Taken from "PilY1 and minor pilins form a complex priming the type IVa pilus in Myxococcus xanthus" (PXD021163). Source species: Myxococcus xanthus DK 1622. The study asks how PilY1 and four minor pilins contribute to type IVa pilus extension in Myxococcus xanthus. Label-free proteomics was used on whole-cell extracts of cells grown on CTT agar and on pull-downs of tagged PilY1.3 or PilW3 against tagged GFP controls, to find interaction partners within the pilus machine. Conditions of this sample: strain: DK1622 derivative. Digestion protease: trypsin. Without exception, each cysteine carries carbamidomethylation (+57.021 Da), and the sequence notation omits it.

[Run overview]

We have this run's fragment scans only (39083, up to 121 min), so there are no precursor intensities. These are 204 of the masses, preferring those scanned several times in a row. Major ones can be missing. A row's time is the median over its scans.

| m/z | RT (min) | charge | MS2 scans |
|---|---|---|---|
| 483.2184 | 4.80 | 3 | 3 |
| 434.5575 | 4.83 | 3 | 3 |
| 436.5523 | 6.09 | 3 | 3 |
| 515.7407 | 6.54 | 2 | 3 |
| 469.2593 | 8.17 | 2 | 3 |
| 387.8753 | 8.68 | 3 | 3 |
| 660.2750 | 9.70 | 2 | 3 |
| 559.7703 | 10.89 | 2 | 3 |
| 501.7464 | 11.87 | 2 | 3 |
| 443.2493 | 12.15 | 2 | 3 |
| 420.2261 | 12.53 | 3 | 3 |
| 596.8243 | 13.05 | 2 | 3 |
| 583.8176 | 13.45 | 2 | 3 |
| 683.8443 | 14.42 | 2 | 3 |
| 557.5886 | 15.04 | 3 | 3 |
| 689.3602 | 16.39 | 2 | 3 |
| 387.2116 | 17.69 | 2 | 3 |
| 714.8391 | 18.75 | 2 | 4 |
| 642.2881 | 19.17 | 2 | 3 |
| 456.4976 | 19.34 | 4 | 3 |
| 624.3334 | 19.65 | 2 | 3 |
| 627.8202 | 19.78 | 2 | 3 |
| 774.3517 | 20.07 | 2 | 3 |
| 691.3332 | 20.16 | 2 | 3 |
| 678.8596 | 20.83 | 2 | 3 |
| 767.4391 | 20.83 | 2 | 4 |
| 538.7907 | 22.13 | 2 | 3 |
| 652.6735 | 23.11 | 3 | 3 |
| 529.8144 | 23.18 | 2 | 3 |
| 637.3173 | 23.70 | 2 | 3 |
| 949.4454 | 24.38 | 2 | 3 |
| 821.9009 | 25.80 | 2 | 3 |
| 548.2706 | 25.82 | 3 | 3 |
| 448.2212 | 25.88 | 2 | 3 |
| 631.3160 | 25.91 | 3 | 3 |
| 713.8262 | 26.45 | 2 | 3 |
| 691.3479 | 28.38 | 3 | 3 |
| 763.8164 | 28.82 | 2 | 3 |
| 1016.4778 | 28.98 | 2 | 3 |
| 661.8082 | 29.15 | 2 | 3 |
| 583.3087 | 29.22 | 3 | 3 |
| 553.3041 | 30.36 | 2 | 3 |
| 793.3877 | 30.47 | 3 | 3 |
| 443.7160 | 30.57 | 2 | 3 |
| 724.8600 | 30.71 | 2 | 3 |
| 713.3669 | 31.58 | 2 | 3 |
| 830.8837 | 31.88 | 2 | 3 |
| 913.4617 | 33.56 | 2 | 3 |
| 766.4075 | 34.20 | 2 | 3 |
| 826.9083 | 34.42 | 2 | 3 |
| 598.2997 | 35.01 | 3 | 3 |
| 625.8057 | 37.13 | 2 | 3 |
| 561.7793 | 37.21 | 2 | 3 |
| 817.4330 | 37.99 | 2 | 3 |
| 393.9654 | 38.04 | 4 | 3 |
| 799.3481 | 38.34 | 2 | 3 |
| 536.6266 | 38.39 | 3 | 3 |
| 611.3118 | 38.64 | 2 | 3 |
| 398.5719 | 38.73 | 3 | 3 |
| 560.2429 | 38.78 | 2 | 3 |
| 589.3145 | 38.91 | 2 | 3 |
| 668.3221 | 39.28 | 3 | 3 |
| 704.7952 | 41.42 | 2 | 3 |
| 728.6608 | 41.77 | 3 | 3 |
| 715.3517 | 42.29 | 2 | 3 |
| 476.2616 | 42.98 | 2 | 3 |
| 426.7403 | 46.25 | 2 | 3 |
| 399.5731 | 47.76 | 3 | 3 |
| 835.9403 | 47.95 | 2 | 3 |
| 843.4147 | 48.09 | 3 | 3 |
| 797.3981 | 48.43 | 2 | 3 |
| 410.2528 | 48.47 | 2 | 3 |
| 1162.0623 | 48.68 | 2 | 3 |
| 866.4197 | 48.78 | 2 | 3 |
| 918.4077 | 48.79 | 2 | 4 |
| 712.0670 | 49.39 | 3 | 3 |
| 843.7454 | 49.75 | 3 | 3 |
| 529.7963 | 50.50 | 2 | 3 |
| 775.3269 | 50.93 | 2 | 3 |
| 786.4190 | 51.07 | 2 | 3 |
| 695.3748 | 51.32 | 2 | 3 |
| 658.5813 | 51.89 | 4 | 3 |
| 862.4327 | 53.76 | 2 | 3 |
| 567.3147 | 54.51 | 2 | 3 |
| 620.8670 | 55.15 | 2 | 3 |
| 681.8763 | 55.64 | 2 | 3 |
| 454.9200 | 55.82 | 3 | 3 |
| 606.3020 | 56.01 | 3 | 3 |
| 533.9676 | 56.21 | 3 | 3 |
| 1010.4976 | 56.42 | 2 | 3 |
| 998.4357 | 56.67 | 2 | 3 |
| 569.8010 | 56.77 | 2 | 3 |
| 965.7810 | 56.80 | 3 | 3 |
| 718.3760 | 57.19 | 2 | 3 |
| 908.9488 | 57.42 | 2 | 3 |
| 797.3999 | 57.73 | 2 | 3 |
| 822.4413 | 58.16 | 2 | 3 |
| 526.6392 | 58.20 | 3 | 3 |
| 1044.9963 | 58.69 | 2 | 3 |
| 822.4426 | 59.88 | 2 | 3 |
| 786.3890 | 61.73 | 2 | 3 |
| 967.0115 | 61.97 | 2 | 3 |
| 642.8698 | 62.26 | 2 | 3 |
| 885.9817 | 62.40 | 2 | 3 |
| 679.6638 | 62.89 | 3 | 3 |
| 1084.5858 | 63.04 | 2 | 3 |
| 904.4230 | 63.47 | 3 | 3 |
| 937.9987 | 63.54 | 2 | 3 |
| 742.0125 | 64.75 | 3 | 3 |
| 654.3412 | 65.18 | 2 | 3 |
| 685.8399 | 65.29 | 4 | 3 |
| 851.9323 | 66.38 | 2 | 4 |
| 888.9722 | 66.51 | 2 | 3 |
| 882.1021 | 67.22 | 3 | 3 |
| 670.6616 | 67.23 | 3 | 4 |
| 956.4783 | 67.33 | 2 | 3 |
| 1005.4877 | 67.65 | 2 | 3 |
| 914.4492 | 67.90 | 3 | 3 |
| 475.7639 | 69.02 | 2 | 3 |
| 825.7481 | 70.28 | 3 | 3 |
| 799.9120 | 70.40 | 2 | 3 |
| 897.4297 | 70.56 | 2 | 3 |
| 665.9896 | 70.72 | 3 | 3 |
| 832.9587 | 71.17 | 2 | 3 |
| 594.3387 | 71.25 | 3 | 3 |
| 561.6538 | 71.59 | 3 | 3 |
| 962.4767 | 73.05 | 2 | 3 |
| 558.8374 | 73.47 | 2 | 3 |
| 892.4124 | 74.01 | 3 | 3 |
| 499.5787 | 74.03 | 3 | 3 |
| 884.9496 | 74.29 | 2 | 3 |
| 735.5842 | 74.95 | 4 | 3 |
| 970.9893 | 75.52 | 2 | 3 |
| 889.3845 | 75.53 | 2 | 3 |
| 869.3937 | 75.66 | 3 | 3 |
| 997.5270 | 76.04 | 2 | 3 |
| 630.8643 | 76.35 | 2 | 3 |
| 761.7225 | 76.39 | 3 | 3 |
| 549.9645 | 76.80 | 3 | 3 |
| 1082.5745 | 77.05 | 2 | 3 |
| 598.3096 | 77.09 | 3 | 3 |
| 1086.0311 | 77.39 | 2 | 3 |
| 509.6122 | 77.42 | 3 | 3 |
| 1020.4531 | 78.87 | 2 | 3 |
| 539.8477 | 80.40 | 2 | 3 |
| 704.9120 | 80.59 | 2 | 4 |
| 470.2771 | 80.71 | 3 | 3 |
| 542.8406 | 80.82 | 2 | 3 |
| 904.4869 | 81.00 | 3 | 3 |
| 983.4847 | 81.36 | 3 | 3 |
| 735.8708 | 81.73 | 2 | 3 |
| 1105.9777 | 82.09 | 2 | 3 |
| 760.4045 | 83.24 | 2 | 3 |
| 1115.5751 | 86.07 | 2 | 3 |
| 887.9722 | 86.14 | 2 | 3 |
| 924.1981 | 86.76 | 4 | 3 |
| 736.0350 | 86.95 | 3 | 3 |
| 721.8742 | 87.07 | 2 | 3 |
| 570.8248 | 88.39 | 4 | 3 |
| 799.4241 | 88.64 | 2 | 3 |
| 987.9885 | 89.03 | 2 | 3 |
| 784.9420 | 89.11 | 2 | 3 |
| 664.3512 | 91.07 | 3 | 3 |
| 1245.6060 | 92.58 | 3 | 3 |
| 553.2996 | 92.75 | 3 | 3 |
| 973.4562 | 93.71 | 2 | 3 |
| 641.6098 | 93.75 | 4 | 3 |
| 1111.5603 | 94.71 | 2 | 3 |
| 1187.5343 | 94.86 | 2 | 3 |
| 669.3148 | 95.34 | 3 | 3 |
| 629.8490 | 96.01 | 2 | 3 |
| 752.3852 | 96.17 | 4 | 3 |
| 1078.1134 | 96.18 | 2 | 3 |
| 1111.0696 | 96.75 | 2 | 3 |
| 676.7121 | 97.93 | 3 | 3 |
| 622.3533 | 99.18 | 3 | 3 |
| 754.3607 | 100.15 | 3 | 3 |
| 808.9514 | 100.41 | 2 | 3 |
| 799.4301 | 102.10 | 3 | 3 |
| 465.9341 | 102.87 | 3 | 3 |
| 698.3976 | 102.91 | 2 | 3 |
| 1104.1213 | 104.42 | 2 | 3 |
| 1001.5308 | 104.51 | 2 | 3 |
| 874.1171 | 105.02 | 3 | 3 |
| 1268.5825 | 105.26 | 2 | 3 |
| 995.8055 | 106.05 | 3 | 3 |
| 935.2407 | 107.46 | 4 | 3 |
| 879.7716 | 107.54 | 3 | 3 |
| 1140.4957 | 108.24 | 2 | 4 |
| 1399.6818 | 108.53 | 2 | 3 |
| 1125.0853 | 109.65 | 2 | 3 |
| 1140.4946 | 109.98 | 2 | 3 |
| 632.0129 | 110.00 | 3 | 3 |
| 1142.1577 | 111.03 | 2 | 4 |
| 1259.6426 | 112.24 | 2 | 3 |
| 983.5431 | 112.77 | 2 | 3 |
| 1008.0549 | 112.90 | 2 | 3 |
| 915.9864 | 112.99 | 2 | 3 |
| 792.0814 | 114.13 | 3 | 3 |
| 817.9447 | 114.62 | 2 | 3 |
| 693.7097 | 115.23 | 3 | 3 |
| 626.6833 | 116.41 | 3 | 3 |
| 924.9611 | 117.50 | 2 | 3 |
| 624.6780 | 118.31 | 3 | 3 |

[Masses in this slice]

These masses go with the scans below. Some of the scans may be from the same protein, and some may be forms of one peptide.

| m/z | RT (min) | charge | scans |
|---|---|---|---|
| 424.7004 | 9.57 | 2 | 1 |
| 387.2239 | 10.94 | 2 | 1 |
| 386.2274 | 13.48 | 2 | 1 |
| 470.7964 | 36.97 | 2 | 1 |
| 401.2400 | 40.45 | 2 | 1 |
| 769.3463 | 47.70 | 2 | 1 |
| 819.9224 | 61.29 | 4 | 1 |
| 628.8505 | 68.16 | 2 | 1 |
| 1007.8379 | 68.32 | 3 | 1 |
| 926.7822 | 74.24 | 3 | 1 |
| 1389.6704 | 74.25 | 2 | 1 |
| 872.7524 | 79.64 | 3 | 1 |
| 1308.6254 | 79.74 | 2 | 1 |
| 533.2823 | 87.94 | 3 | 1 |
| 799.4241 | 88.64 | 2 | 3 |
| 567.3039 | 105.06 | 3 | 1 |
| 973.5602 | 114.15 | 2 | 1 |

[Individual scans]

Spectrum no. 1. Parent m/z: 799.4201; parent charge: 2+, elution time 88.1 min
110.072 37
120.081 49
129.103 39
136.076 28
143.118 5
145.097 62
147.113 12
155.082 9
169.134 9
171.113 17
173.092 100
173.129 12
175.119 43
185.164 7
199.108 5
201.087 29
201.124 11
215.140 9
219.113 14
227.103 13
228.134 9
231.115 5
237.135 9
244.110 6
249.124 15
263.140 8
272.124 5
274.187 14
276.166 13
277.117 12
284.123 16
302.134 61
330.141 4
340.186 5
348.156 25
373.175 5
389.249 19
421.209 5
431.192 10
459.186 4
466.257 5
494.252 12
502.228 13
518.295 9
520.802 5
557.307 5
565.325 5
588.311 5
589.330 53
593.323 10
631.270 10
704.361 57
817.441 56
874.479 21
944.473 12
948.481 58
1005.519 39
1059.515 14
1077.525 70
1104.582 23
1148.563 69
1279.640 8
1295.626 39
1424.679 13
Peak annotations: 175.119 is y1; 274.187 is y2; 557.307 is y5; 704.361 is y6; 817.441 is y7; 874.479 is y8; 1005.519 is y9; 1104.582 is y10; 244.110 is b2; 494.252 is b4; 593.323 is b5; 466.257 is a4; 565.325 is a5; 284.123 is int(GPE); 431.192 is int(FGPE); 110.072 is Imm-H; 120.081 is Imm-F
Best match: WGLHVMGLFGPEVR, confident
Source protein: 4-hydroxy-tetrahydrodipicolinate synthase (dapA, Q1CZV8)
Likely co-fragmented peptide: TAEFAEMLDAELTR, 2+, precursor 798.88. Ions: 173.092 is b2; 276.166 is y2; 302.134 is b3; 389.249 is y3; 518.295 is y4; 589.330 is y5; 948.481 is y8; 1077.525 is y9; 1148.563 is y10; 1295.626 is y11; 1424.679 is y12

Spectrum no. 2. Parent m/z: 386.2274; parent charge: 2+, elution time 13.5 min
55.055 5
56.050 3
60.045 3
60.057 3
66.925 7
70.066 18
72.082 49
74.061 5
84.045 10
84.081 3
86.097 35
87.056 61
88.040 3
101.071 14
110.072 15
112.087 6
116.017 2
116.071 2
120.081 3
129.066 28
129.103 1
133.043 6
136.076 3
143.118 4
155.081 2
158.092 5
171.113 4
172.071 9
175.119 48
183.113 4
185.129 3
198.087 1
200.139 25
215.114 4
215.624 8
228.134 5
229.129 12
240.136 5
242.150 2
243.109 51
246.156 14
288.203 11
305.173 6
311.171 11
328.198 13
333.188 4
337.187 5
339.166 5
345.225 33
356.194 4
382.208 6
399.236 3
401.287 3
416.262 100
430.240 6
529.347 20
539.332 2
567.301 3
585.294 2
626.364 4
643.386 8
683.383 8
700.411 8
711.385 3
Peak annotations: 175.119 is y1; 246.156 is y2; 345.225 is y3; 416.262 is y4; 529.347 is y5; 643.386 is y6; 700.411 is y7; 129.066 is b2; 243.109 is b3; 356.194 is b4; 158.092 is y1-17; 229.129 is y2-17; 328.198 is y3-17; 399.236 is y4-17; 626.364 is y6-17; 683.383 is y7-17; 339.166 is b4-17; 101.071 is a2; 215.114 is a3; 143.118 is int(AV-28); 171.113 is int(AV); 172.071 is int(GN); 185.129 is int(IA); 200.139 is int(NI-28); 228.134 is int(NI); 242.150 is int(AVA); 72.082 is Imm-V; 86.097 is Imm-L/I; 87.056 is Imm-N; 112.087 is Imm-R-17
Best match: AGNIAVAR, confident
Source protein: 4-hydroxy-tetrahydrodipicolinate synthase (dapA, Q1CZV8)

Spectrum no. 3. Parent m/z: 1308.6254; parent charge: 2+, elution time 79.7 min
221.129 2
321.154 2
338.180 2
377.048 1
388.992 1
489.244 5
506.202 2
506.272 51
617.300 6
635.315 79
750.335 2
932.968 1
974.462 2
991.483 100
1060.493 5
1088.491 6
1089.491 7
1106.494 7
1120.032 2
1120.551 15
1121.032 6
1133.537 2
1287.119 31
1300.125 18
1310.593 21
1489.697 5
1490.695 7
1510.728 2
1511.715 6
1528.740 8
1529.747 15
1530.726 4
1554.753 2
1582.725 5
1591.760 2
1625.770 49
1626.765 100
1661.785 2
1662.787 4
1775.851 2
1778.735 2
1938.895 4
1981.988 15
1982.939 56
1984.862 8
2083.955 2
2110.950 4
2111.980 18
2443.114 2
Peak annotations: 338.180 is y2; 506.272 is y4; 635.315 is y5; 750.335 is y6; 991.483 is y9; 1106.494 is y10; 1120.032 is y21^2; 1510.728 is b14; 1625.770 is b15; 2110.950 is b20; 321.154 is y2-17; 489.244 is y4-17; 617.300 is y5-18; 974.462 is y9-17; 1088.491 is y10-18; 1089.491 is y10-17; 1489.697 is y13-17; 1661.785 is y15-17; 221.129 is a2; 1300.125 is precursor-17^2; 1490.695 is y13-17 iso1
Best match: TFEGSMTALATPFRN[Deamidated]GALDEPAYR, fairly confident
Source protein: 4-hydroxy-tetrahydrodipicolinate synthase (dapA, Q1CZV8)

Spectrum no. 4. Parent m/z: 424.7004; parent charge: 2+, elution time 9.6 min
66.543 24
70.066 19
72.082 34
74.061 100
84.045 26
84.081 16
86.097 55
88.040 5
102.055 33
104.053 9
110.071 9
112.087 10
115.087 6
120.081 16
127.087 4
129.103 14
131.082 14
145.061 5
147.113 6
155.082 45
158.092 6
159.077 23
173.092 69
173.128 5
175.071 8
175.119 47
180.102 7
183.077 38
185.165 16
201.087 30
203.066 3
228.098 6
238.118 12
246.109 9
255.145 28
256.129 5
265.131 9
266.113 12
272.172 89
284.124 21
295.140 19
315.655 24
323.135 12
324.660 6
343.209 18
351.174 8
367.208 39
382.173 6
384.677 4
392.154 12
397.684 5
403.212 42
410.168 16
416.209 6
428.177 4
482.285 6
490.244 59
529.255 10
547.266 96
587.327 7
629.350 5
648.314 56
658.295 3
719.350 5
Peak annotations: 175.119 is y1; 272.172 is y2; 403.212 is y3; 490.244 is y4; 547.266 is y5; 648.314 is y6; 324.660 is y6^2; 719.350 is y7; 201.087 is b2; 158.092 is y1-17; 255.145 is y2-17; 529.255 is y5-18; 265.131 is y5-18^2; 315.655 is y6-18^2; 351.174 is y7-18^2; 183.077 is b2-18; 284.124 is b3-18; 428.177 is b5-18; 102.055 is a1; 173.092 is a2; 131.082 is int(TG-28); 145.061 is int(GS); 159.077 is int(TG); 228.098 is int(TGS-18); 246.109 is int(TGS); 70.066 is Imm-P; 74.061 is Imm-T; 84.045 is Imm-E-18; 104.053 is Imm-M; 112.087 is Imm-R-17
Best match: EATGSMPR, confident
Source protein: 4-hydroxy-tetrahydrodipicolinate synthase (dapA, Q1CZV8)

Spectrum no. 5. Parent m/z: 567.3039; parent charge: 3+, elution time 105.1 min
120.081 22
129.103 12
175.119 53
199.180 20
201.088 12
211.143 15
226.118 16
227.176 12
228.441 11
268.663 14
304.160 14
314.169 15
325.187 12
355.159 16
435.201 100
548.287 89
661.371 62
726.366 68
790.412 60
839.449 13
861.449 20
Peak annotations: 175.119 is y1; 304.160 is y2; 435.201 is y3; 548.287 is y4; 661.371 is y5; 790.412 is y6; 861.449 is y7; 211.143 is b2; 726.366 is b7; 839.449 is b8; 199.180 is int(LI-28); 201.088 is int(EA); 227.176 is int(LI); 314.169 is int(AEL)
Best match: LPVSEAELAELIMER, confident
Source protein: TIGR04552 family protein (MXAN_4858, Q1D2V7)

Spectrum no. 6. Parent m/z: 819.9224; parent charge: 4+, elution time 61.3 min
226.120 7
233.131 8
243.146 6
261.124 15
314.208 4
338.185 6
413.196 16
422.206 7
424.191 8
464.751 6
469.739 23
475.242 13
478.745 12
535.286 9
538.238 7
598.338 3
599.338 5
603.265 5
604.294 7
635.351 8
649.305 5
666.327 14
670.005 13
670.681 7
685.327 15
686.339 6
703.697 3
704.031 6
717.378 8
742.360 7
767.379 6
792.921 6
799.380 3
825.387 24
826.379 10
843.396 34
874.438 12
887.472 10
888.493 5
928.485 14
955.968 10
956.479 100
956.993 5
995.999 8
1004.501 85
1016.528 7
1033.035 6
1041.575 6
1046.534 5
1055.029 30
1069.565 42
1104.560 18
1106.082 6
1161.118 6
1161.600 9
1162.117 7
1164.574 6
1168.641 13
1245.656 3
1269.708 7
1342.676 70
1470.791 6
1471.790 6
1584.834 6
Peak annotations: 338.185 is y2; 475.242 is y3; 604.294 is y4; 717.378 is y5; 887.472 is y7; 1016.528 is y8; 1342.676 is y11; 1470.791 is y12; 1584.834 is y13; 792.921 is y13^2; 874.438 is y14^2; 955.968 is y15^2; 1004.501 is y16^2; 670.005 is y16^3; 1055.029 is y17^2; 703.697 is y17^3; 1104.560 is y18^2; 1161.118 is y19^2; 685.327 is b7; 742.360 is b8; 843.396 is b9; 422.206 is b9^2; 956.479 is b10; 478.745 is b10^2; 1069.565 is b11; 535.286 is b11^2; 1168.641 is b12; 635.351 is b13^2; 995.999 is y16-17^2; 825.387 is b9-18; 826.379 is b9-17; 413.196 is b9-18^2; 469.739 is b10-18^2; 928.485 is a10; 1041.575 is a11; 233.131 is int(PY-28); 243.146 is int(NK); 261.124 is int(PY); 314.208 is int(IVT); 424.191 is int(PYY); 666.327 is int(PYYNK); 704.031 is y17^3 iso1; 1471.790 is y12 iso1
Best match: VRDAGADGTLIVTPYYNKPTQEGLLEHYR, confident
Source protein: 4-hydroxy-tetrahydrodipicolinate synthase (dapA, Q1CZV8)

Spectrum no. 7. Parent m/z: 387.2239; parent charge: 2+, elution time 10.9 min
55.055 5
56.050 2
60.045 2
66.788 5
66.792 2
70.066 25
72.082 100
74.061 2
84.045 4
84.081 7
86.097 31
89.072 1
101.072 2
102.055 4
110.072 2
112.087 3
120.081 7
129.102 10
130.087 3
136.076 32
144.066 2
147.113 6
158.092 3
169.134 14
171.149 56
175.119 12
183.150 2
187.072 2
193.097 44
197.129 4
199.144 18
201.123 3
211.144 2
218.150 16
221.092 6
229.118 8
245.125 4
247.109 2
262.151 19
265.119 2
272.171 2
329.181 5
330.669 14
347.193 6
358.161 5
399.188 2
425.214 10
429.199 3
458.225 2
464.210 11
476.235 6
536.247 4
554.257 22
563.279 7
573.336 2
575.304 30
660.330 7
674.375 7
Peak annotations: 147.113 is y1; 218.150 is y2; 347.193 is y3; 476.235 is y4; 575.304 is y5; 674.375 is y6; 199.144 is b2; 129.102 is y1-18; 130.087 is y1-17; 201.123 is y2-17; 329.181 is y3-18; 458.225 is y4-18; 171.149 is a2; 229.118 is int(VE); 358.161 is int(VEE); 429.199 is int(VEEA); 72.082 is Imm-V; 84.045 is Imm-E-18; 84.081 is Imm-K-17; 102.055 is Imm-E
Best match: VVVEEAK, confident
Source protein: 4-hydroxy-tetrahydrodipicolinate synthase (dapA, Q1CZV8)

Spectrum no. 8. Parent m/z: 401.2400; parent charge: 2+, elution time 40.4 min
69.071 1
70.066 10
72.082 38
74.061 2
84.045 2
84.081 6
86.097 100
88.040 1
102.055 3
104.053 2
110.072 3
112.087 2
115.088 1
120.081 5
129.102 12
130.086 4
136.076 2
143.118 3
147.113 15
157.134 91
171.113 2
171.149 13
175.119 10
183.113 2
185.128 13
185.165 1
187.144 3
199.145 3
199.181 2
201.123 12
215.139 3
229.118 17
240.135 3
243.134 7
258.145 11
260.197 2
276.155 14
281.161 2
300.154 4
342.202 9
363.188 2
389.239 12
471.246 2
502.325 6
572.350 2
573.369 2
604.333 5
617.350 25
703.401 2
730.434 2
Peak annotations: 147.113 is y1; 276.155 is y2; 389.239 is y3; 502.325 is y4; 617.350 is y5; 730.434 is y6; 185.128 is b2; 300.154 is b3; 129.102 is y1-18; 130.086 is y1-17; 258.145 is y2-18; 157.134 is a2; 201.123 is int(ID-28); 215.139 is int(LE-28); 229.118 is int(ID); 243.134 is int(LE); 342.202 is int(IDI); 471.246 is int(DILE); 84.045 is Imm-E-18; 84.081 is Imm-K-17; 86.097 is Imm-L/I; 88.040 is Imm-D; 102.055 is Imm-E
Best match: AIDILEK, confident
Source protein: 4-hydroxy-tetrahydrodipicolinate synthase (dapA, Q1CZV8)

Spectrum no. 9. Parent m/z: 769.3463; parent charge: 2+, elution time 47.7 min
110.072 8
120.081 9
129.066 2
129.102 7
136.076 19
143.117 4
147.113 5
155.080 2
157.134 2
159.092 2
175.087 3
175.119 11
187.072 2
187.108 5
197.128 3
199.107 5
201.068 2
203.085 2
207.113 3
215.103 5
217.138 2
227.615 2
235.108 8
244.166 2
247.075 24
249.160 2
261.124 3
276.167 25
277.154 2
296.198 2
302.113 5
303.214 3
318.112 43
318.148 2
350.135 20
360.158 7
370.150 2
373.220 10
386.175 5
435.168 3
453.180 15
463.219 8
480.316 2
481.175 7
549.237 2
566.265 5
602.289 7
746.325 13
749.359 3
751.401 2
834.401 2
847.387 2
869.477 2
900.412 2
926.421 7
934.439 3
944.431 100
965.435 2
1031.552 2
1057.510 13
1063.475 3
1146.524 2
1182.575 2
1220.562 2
Peak annotations: 175.119 is y1; 276.167 is y2; 746.325 is y6; 847.387 is y7; 944.431 is y8; 1057.510 is y9; 247.075 is b2; 318.112 is b3; 481.175 is b4; 926.421 is y8-18; 453.180 is a4; 187.072 is int(DA); 199.107 is int(PT); 207.113 is int(AY-28); 235.108 is int(AY); 249.160 is int(YL-28); 277.154 is int(YL); 350.135 is int(DAY); 463.219 is int(DAYL); 136.076 is Imm-Y
Best match: MDAYLPTPEEDTR, confident
Source protein: TIGR04552 family protein (MXAN_4858, Q1D2V7)

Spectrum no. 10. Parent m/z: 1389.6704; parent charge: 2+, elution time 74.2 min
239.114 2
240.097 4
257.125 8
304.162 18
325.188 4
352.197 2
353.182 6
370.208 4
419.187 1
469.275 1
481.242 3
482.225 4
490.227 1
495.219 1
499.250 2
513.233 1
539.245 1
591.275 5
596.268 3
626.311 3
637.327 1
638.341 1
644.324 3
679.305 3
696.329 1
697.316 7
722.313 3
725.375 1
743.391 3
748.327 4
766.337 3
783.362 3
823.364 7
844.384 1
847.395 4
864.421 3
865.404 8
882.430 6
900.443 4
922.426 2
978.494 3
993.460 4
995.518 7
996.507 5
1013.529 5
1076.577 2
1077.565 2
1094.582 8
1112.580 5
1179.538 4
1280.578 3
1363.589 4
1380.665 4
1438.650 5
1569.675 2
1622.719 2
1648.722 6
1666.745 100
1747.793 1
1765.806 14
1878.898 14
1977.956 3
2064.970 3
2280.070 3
Peak annotations: 304.162 is y2; 419.187 is y3; 490.227 is y4; 591.275 is y5; 722.313 is y6; 823.364 is y7; 922.426 is y8; 993.460 is y9; 1179.538 is y11; 1280.578 is y12; 1438.650 is y14; 1569.675 is y15; 1666.745 is y16; 1765.806 is y17; 1878.898 is y18; 1977.956 is y19; 2064.970 is y20; 2280.070 is y23; 257.125 is b2; 370.208 is b3; 499.250 is b4; 900.443 is b9; 1013.529 is b10; 1112.580 is b11; 1648.722 is y16-18; 1747.793 is y17-18; 239.114 is b2-18; 240.097 is b2-17; 352.197 is b3-18; 353.182 is b3-17; 481.242 is b4-18; 482.225 is b4-17; 539.245 is b5-17; 596.268 is b6-17; 696.329 is b7-18; 697.316 is b7-17; 783.362 is b8-18; 882.430 is b9-18; 995.518 is b10-18; 996.507 is b10-17; 1094.582 is b11-18; 1380.665 is precursor-18^2
Best match: QQIEGGTSVLVPMGTTGEAVTMTADER, confident
Source protein: 4-hydroxy-tetrahydrodipicolinate synthase (dapA, Q1CZV8)

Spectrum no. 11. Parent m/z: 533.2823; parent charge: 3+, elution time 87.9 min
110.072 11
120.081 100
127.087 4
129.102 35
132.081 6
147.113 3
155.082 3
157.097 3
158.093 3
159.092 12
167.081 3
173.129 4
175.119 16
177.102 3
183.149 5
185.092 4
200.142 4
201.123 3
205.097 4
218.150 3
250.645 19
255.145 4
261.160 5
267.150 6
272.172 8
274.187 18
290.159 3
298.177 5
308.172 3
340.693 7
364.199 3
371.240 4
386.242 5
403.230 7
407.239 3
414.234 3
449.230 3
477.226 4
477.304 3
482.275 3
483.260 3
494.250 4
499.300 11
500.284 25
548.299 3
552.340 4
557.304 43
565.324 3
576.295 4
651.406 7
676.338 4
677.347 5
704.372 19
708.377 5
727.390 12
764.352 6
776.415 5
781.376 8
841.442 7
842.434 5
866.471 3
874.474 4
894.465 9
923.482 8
The same neutral mass as scan 1, at another charge and at about the same time. Recurring here: scan 1's b4, y1, y2, y5, y6 and y8.
Peak annotations: 175.119 is y1; 274.187 is y2; 403.230 is y3; 500.284 is y4; 250.645 is y4^2; 557.304 is y5; 704.372 is y6; 874.474 is y8; 494.250 is b4; 781.376 is b7; 894.465 is b8; 158.093 is y1-17; 482.275 is y4-18; 483.260 is y4-17; 866.471 is a8; 127.087 is int(GP-28); 155.082 is int(GP); 177.102 is int(FG-28); 205.097 is int(FG); 261.160 is int(LF); 308.172 is int(GLH); 407.239 is int(GLHV); 110.072 is Imm-H; 120.081 is Imm-F; 159.092 is Imm-W
Best match: WGLHVMGLFGPEVR, confident
Source protein: 4-hydroxy-tetrahydrodipicolinate synthase (dapA, Q1CZV8)

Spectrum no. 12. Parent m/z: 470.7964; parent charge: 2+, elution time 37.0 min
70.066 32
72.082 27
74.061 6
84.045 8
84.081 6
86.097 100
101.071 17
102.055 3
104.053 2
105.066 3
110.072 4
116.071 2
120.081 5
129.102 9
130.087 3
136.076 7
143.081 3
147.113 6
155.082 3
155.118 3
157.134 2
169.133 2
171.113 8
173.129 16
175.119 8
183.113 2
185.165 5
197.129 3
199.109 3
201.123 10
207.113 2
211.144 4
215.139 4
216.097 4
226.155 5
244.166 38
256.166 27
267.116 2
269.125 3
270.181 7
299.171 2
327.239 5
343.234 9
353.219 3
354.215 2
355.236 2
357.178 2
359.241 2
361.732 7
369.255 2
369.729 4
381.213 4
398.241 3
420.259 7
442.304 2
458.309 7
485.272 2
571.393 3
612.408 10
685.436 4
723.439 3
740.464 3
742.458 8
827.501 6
Peak annotations: 147.113 is y1; 244.166 is y2; 343.234 is y3; 442.304 is y4; 612.408 is y6; 740.464 is y7; 827.501 is y8; 201.123 is b2; 129.102 is y1-18; 130.087 is y1-17; 226.155 is y2-18; 723.439 is y7-17; 183.113 is b2-18; 173.129 is a2; 169.133 is int(VP-28); 171.113 is int(GL); 197.129 is int(VP); 216.097 is int(SQ); 270.181 is int(GLV); 299.171 is int(QGL); 398.241 is int(QGLV); 70.066 is Imm-P; 72.082 is Imm-V; 84.045 is Imm-Q-17; 84.081 is Imm-K-17; 86.097 is Imm-L/I; 101.071 is Imm-Q
Best match: LSQGLVVPK, confident
Source protein: TIGR04552 family protein (MXAN_4858, Q1D2V7)

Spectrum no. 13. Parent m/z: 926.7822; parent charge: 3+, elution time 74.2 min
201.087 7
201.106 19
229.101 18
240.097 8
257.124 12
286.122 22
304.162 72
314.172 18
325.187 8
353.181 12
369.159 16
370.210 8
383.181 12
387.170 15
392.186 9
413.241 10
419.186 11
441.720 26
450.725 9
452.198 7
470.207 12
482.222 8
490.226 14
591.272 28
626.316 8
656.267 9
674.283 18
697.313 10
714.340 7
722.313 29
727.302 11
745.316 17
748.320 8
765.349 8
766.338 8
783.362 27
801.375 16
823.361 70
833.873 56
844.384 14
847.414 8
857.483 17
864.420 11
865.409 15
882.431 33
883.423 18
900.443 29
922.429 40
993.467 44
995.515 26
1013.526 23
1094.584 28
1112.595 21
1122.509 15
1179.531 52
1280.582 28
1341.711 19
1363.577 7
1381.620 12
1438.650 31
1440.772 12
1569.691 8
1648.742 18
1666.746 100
Same neutral mass as scan 10, in a different charge state and at about the same time. Recurring here: scan 10's y7, y8, y9, y11, y12, y14, y15 and y16.
Peak annotations: 304.162 is y2; 419.186 is y3; 490.226 is y4; 591.272 is y5; 722.313 is y6; 823.361 is y7; 922.429 is y8; 993.467 is y9; 1122.509 is y10; 1179.531 is y11; 1280.582 is y12; 1381.620 is y13; 1438.650 is y14; 1569.691 is y15; 1666.746 is y16; 833.873 is y16^2; 257.124 is b2; 370.210 is b3; 714.340 is b7; 801.375 is b8; 900.443 is b9; 1013.526 is b10; 1112.595 is b11; 1648.742 is y16-18; 240.097 is b2-17; 353.181 is b3-17; 482.222 is b4-17; 697.313 is b7-17; 783.362 is b8-18; 882.431 is b9-18; 995.515 is b10-18; 1094.584 is b11-18; 201.087 is int(EA); 201.106 is int(PM-28); 229.101 is int(PM); 286.122 is int(PMG); 387.170 is int(PMGT)
Best match: QQIEGGTSVLVPMGTTGEAVTMTADER, confident
Source protein: 4-hydroxy-tetrahydrodipicolinate synthase (dapA, Q1CZV8)

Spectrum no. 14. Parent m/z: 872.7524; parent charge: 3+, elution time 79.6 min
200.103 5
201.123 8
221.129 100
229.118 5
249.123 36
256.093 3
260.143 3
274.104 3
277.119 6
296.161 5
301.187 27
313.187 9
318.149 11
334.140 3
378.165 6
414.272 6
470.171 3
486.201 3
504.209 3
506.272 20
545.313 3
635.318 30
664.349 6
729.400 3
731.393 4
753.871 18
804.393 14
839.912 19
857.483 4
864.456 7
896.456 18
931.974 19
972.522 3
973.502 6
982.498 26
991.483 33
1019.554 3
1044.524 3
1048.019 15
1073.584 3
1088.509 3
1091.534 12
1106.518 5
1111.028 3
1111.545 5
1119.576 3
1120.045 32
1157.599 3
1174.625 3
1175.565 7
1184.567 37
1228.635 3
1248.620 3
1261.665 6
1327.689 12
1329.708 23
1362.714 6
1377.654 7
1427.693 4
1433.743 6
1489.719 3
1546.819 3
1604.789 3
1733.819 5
Same neutral mass as scan 3, at another charge and at about the same time. Shared peaks include that scan's y4, y5, y9, y10 and y21^2.
Peak annotations: 506.272 is y4; 635.318 is y5; 991.483 is y9; 1106.518 is y10; 753.871 is y13^2; 804.393 is y14^2; 839.912 is y15^2; 896.456 is y16^2; 931.974 is y17^2; 982.498 is y18^2; 1048.019 is y19^2; 1091.534 is y20^2; 1120.045 is y21^2; 1184.567 is y22^2; 249.123 is b2; 378.165 is b3; 1088.509 is y10-18; 1489.719 is y13-17; 1175.565 is y22-18^2; 504.209 is b5-18; 221.129 is a2; 201.123 is int(LD-28); 229.118 is int(LD); 256.093 is int(EGS-18); 274.104 is int(EGS); 277.119 is int(FE); 334.140 is int(FEG)
Best match: TFEGSMTALATPFRN[Deamidated]GALDEPAYR, confident
Source protein: 4-hydroxy-tetrahydrodipicolinate synthase (dapA, Q1CZV8)

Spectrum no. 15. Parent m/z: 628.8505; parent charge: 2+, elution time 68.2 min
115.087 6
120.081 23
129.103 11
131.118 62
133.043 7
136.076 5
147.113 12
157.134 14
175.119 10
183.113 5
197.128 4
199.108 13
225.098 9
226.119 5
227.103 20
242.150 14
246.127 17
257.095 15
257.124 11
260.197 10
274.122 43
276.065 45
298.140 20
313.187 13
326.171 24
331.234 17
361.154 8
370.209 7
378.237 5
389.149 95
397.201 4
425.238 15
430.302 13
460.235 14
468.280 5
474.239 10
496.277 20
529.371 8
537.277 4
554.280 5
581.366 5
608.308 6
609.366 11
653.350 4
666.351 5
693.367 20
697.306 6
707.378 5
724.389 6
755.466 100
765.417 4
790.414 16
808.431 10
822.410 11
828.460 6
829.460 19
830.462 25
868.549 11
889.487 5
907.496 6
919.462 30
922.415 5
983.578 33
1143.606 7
Peak annotations: 147.113 is y1; 260.197 is y2; 331.234 is y3; 430.302 is y4; 529.371 is y5; 755.466 is y7; 378.237 is y7^2; 868.549 is y8; 983.578 is y9; 1143.606 is y10; 274.122 is b2; 389.149 is b3; 129.103 is y1-18; 246.127 is a2; 361.154 is a3; 326.171 is int(DIP); 425.238 is int(PEVV); 496.277 is int(PEVVA); 133.043 is Imm-C(cam)
Best match: LCDIPEVVALK, confident
Source protein: 4-hydroxy-tetrahydrodipicolinate synthase (dapA, Q1CZV8)

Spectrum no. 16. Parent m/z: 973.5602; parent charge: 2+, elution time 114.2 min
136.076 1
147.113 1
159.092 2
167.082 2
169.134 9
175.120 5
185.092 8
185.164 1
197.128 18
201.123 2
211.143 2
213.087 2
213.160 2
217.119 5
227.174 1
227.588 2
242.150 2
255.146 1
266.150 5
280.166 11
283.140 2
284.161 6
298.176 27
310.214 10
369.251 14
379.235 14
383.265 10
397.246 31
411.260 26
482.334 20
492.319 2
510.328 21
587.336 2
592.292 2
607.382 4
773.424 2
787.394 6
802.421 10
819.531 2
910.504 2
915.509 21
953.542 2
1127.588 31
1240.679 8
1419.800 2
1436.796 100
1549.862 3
Peak annotations: 175.120 is y1; 592.292 is y5; 802.421 is y7; 915.509 is y8; 1127.588 is y10; 1240.679 is y11; 1436.796 is y13; 1549.862 is y14; 197.128 is b2; 284.161 is b3; 397.246 is b4; 510.328 is b5; 607.382 is b6; 819.531 is b8; 266.150 is b3-18; 379.235 is b4-18; 492.319 is b5-18; 169.134 is a2; 369.251 is a4; 482.334 is a5; 167.082 is int(PS-18); 185.092 is int(PS); 185.164 is int(VL-28); 201.123 is int(SL); 211.143 is int(IP); 213.087 is int(PD); 213.160 is int(VL); 227.174 is int(LI); 280.166 is int(PSL-18); 298.176 is int(PSL); 310.214 is int(IPV); 411.260 is int(PSLI)
Best match: VPSLIPVLPDIPICTVGR, confident
Source protein: TIGR04552 family protein (MXAN_4858, Q1D2V7)

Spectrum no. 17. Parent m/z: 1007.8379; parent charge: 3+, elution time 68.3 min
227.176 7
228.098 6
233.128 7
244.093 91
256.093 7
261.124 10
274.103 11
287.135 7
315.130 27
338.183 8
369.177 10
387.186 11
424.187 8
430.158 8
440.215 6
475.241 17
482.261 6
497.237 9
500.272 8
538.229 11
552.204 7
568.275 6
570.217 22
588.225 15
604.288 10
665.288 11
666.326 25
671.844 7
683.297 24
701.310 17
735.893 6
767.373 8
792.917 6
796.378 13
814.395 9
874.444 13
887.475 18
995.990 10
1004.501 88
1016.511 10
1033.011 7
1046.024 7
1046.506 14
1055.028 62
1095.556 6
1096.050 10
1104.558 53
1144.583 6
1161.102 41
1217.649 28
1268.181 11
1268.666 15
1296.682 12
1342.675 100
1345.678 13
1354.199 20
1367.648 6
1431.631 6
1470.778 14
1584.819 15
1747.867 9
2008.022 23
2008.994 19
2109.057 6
Against scan 6, the neutral mass is about 255.17 Da lighter. The peaks in common include scan 6's y12, y13, y13^2, y14^2, y16^2, y17^2, y18^2 and y19^2. Moved by the same mass: that scan's b7 to 430.158 (b5 here), b9 to 588.225 (b7 here), b10 to 701.310 (b8 here), b11 to 814.395 (b9 here).
Peak annotations: 338.183 is y2; 475.241 is y3; 604.288 is y4; 887.475 is y7; 1016.511 is y8; 1144.583 is y9; 1342.675 is y11; 671.844 is y11^2; 1470.778 is y12; 735.893 is y12^2; 1584.819 is y13; 792.917 is y13^2; 1747.867 is y14; 874.444 is y14^2; 2008.022 is y16; 1004.501 is y16^2; 2109.057 is y17; 1055.028 is y17^2; 1104.558 is y18^2; 1161.102 is y19^2; 1217.649 is y20^2; 1268.181 is y21^2; 1296.682 is y22^2; 1354.199 is y23^2; 244.093 is b3; 315.130 is b4; 430.158 is b5; 588.225 is b7; 701.310 is b8; 814.395 is b9; 995.990 is y16-17^2; 1046.024 is y17-18^2; 1046.506 is y17-17^2; 1095.556 is y18-18^2; 1096.050 is y18-17^2; 1345.678 is y23-17^2; 570.217 is b7-18; 683.297 is b8-18; 796.378 is b9-18; 287.135 is a4; 227.176 is int(LI); 233.128 is int(PY-28); 256.093 is int(DGT-18); 261.124 is int(PY); 274.103 is int(DGT); 387.186 is int(DGTL); 424.187 is int(PYY); 538.229 is int(PYYN); 666.326 is int(PYYNK)
Best match: DAGADGTLIVTPYYNKPTQEGLLEHYR, confident
Source protein: 4-hydroxy-tetrahydrodipicolinate synthase (dapA, Q1CZV8)

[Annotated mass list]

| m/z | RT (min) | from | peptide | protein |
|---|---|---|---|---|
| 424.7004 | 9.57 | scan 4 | EATGSMPR | dapA |
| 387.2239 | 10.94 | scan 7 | VVVEEAK | dapA |
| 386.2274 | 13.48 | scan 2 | AGNIAVAR | dapA |
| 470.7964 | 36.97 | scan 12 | LSQGLVVPK | TIGR04552 family protein (Q1D2V7) |
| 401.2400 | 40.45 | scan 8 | AIDILEK | dapA |
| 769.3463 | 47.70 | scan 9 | MDAYLPTPEEDTR | TIGR04552 family protein (Q1D2V7) |
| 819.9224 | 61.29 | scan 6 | VRDAGADGTLIVTPYYNKPTQEGLLEHYR | dapA |
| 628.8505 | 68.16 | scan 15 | LCDIPEVVALK | dapA |
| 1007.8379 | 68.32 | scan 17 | DAGADGTLIVTPYYNKPTQEGLLEHYR | dapA |
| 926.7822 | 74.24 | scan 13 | QQIEGGTSVLVPMGTTGEAVTMTADER | dapA |
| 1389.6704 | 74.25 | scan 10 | QQIEGGTSVLVPMGTTGEAVTMTADER | dapA |
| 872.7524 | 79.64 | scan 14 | TFEGSMTALATPFRN[Deamidated]GALDEPAYR | dapA |
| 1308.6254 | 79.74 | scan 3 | TFEGSMTALATPFRN[Deamidated]GALDEPAYR | dapA |
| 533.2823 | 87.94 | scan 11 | WGLHVMGLFGPEVR | dapA |
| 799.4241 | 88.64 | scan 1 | WGLHVMGLFGPEVR | dapA |
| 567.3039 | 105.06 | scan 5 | LPVSEAELAELIMER | TIGR04552 family protein (Q1D2V7) |
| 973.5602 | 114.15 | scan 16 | VPSLIPVLPDIPICTVGR | TIGR04552 family protein (Q1D2V7) |

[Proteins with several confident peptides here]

- Scans 1, 2, 3, 4, 6, 7, 8, 10, 11, 13, 14, 15 and 17: 10 peptides of 4-hydroxy-tetrahydrodipicolinate synthase (dapA, Q1CZV8). These scans cover residues 3-26, 31-57, 63-69, 93-121, 153-178, 225-232 and 256-269 of its 295 residues.
- Scans 5, 9, 12 and 16: 4 peptides of TIGR04552 family protein (MXAN_4858, Q1D2V7). These scans cover residues 26-43, 166-180, 320-332 and 378-386 of its 389 residues.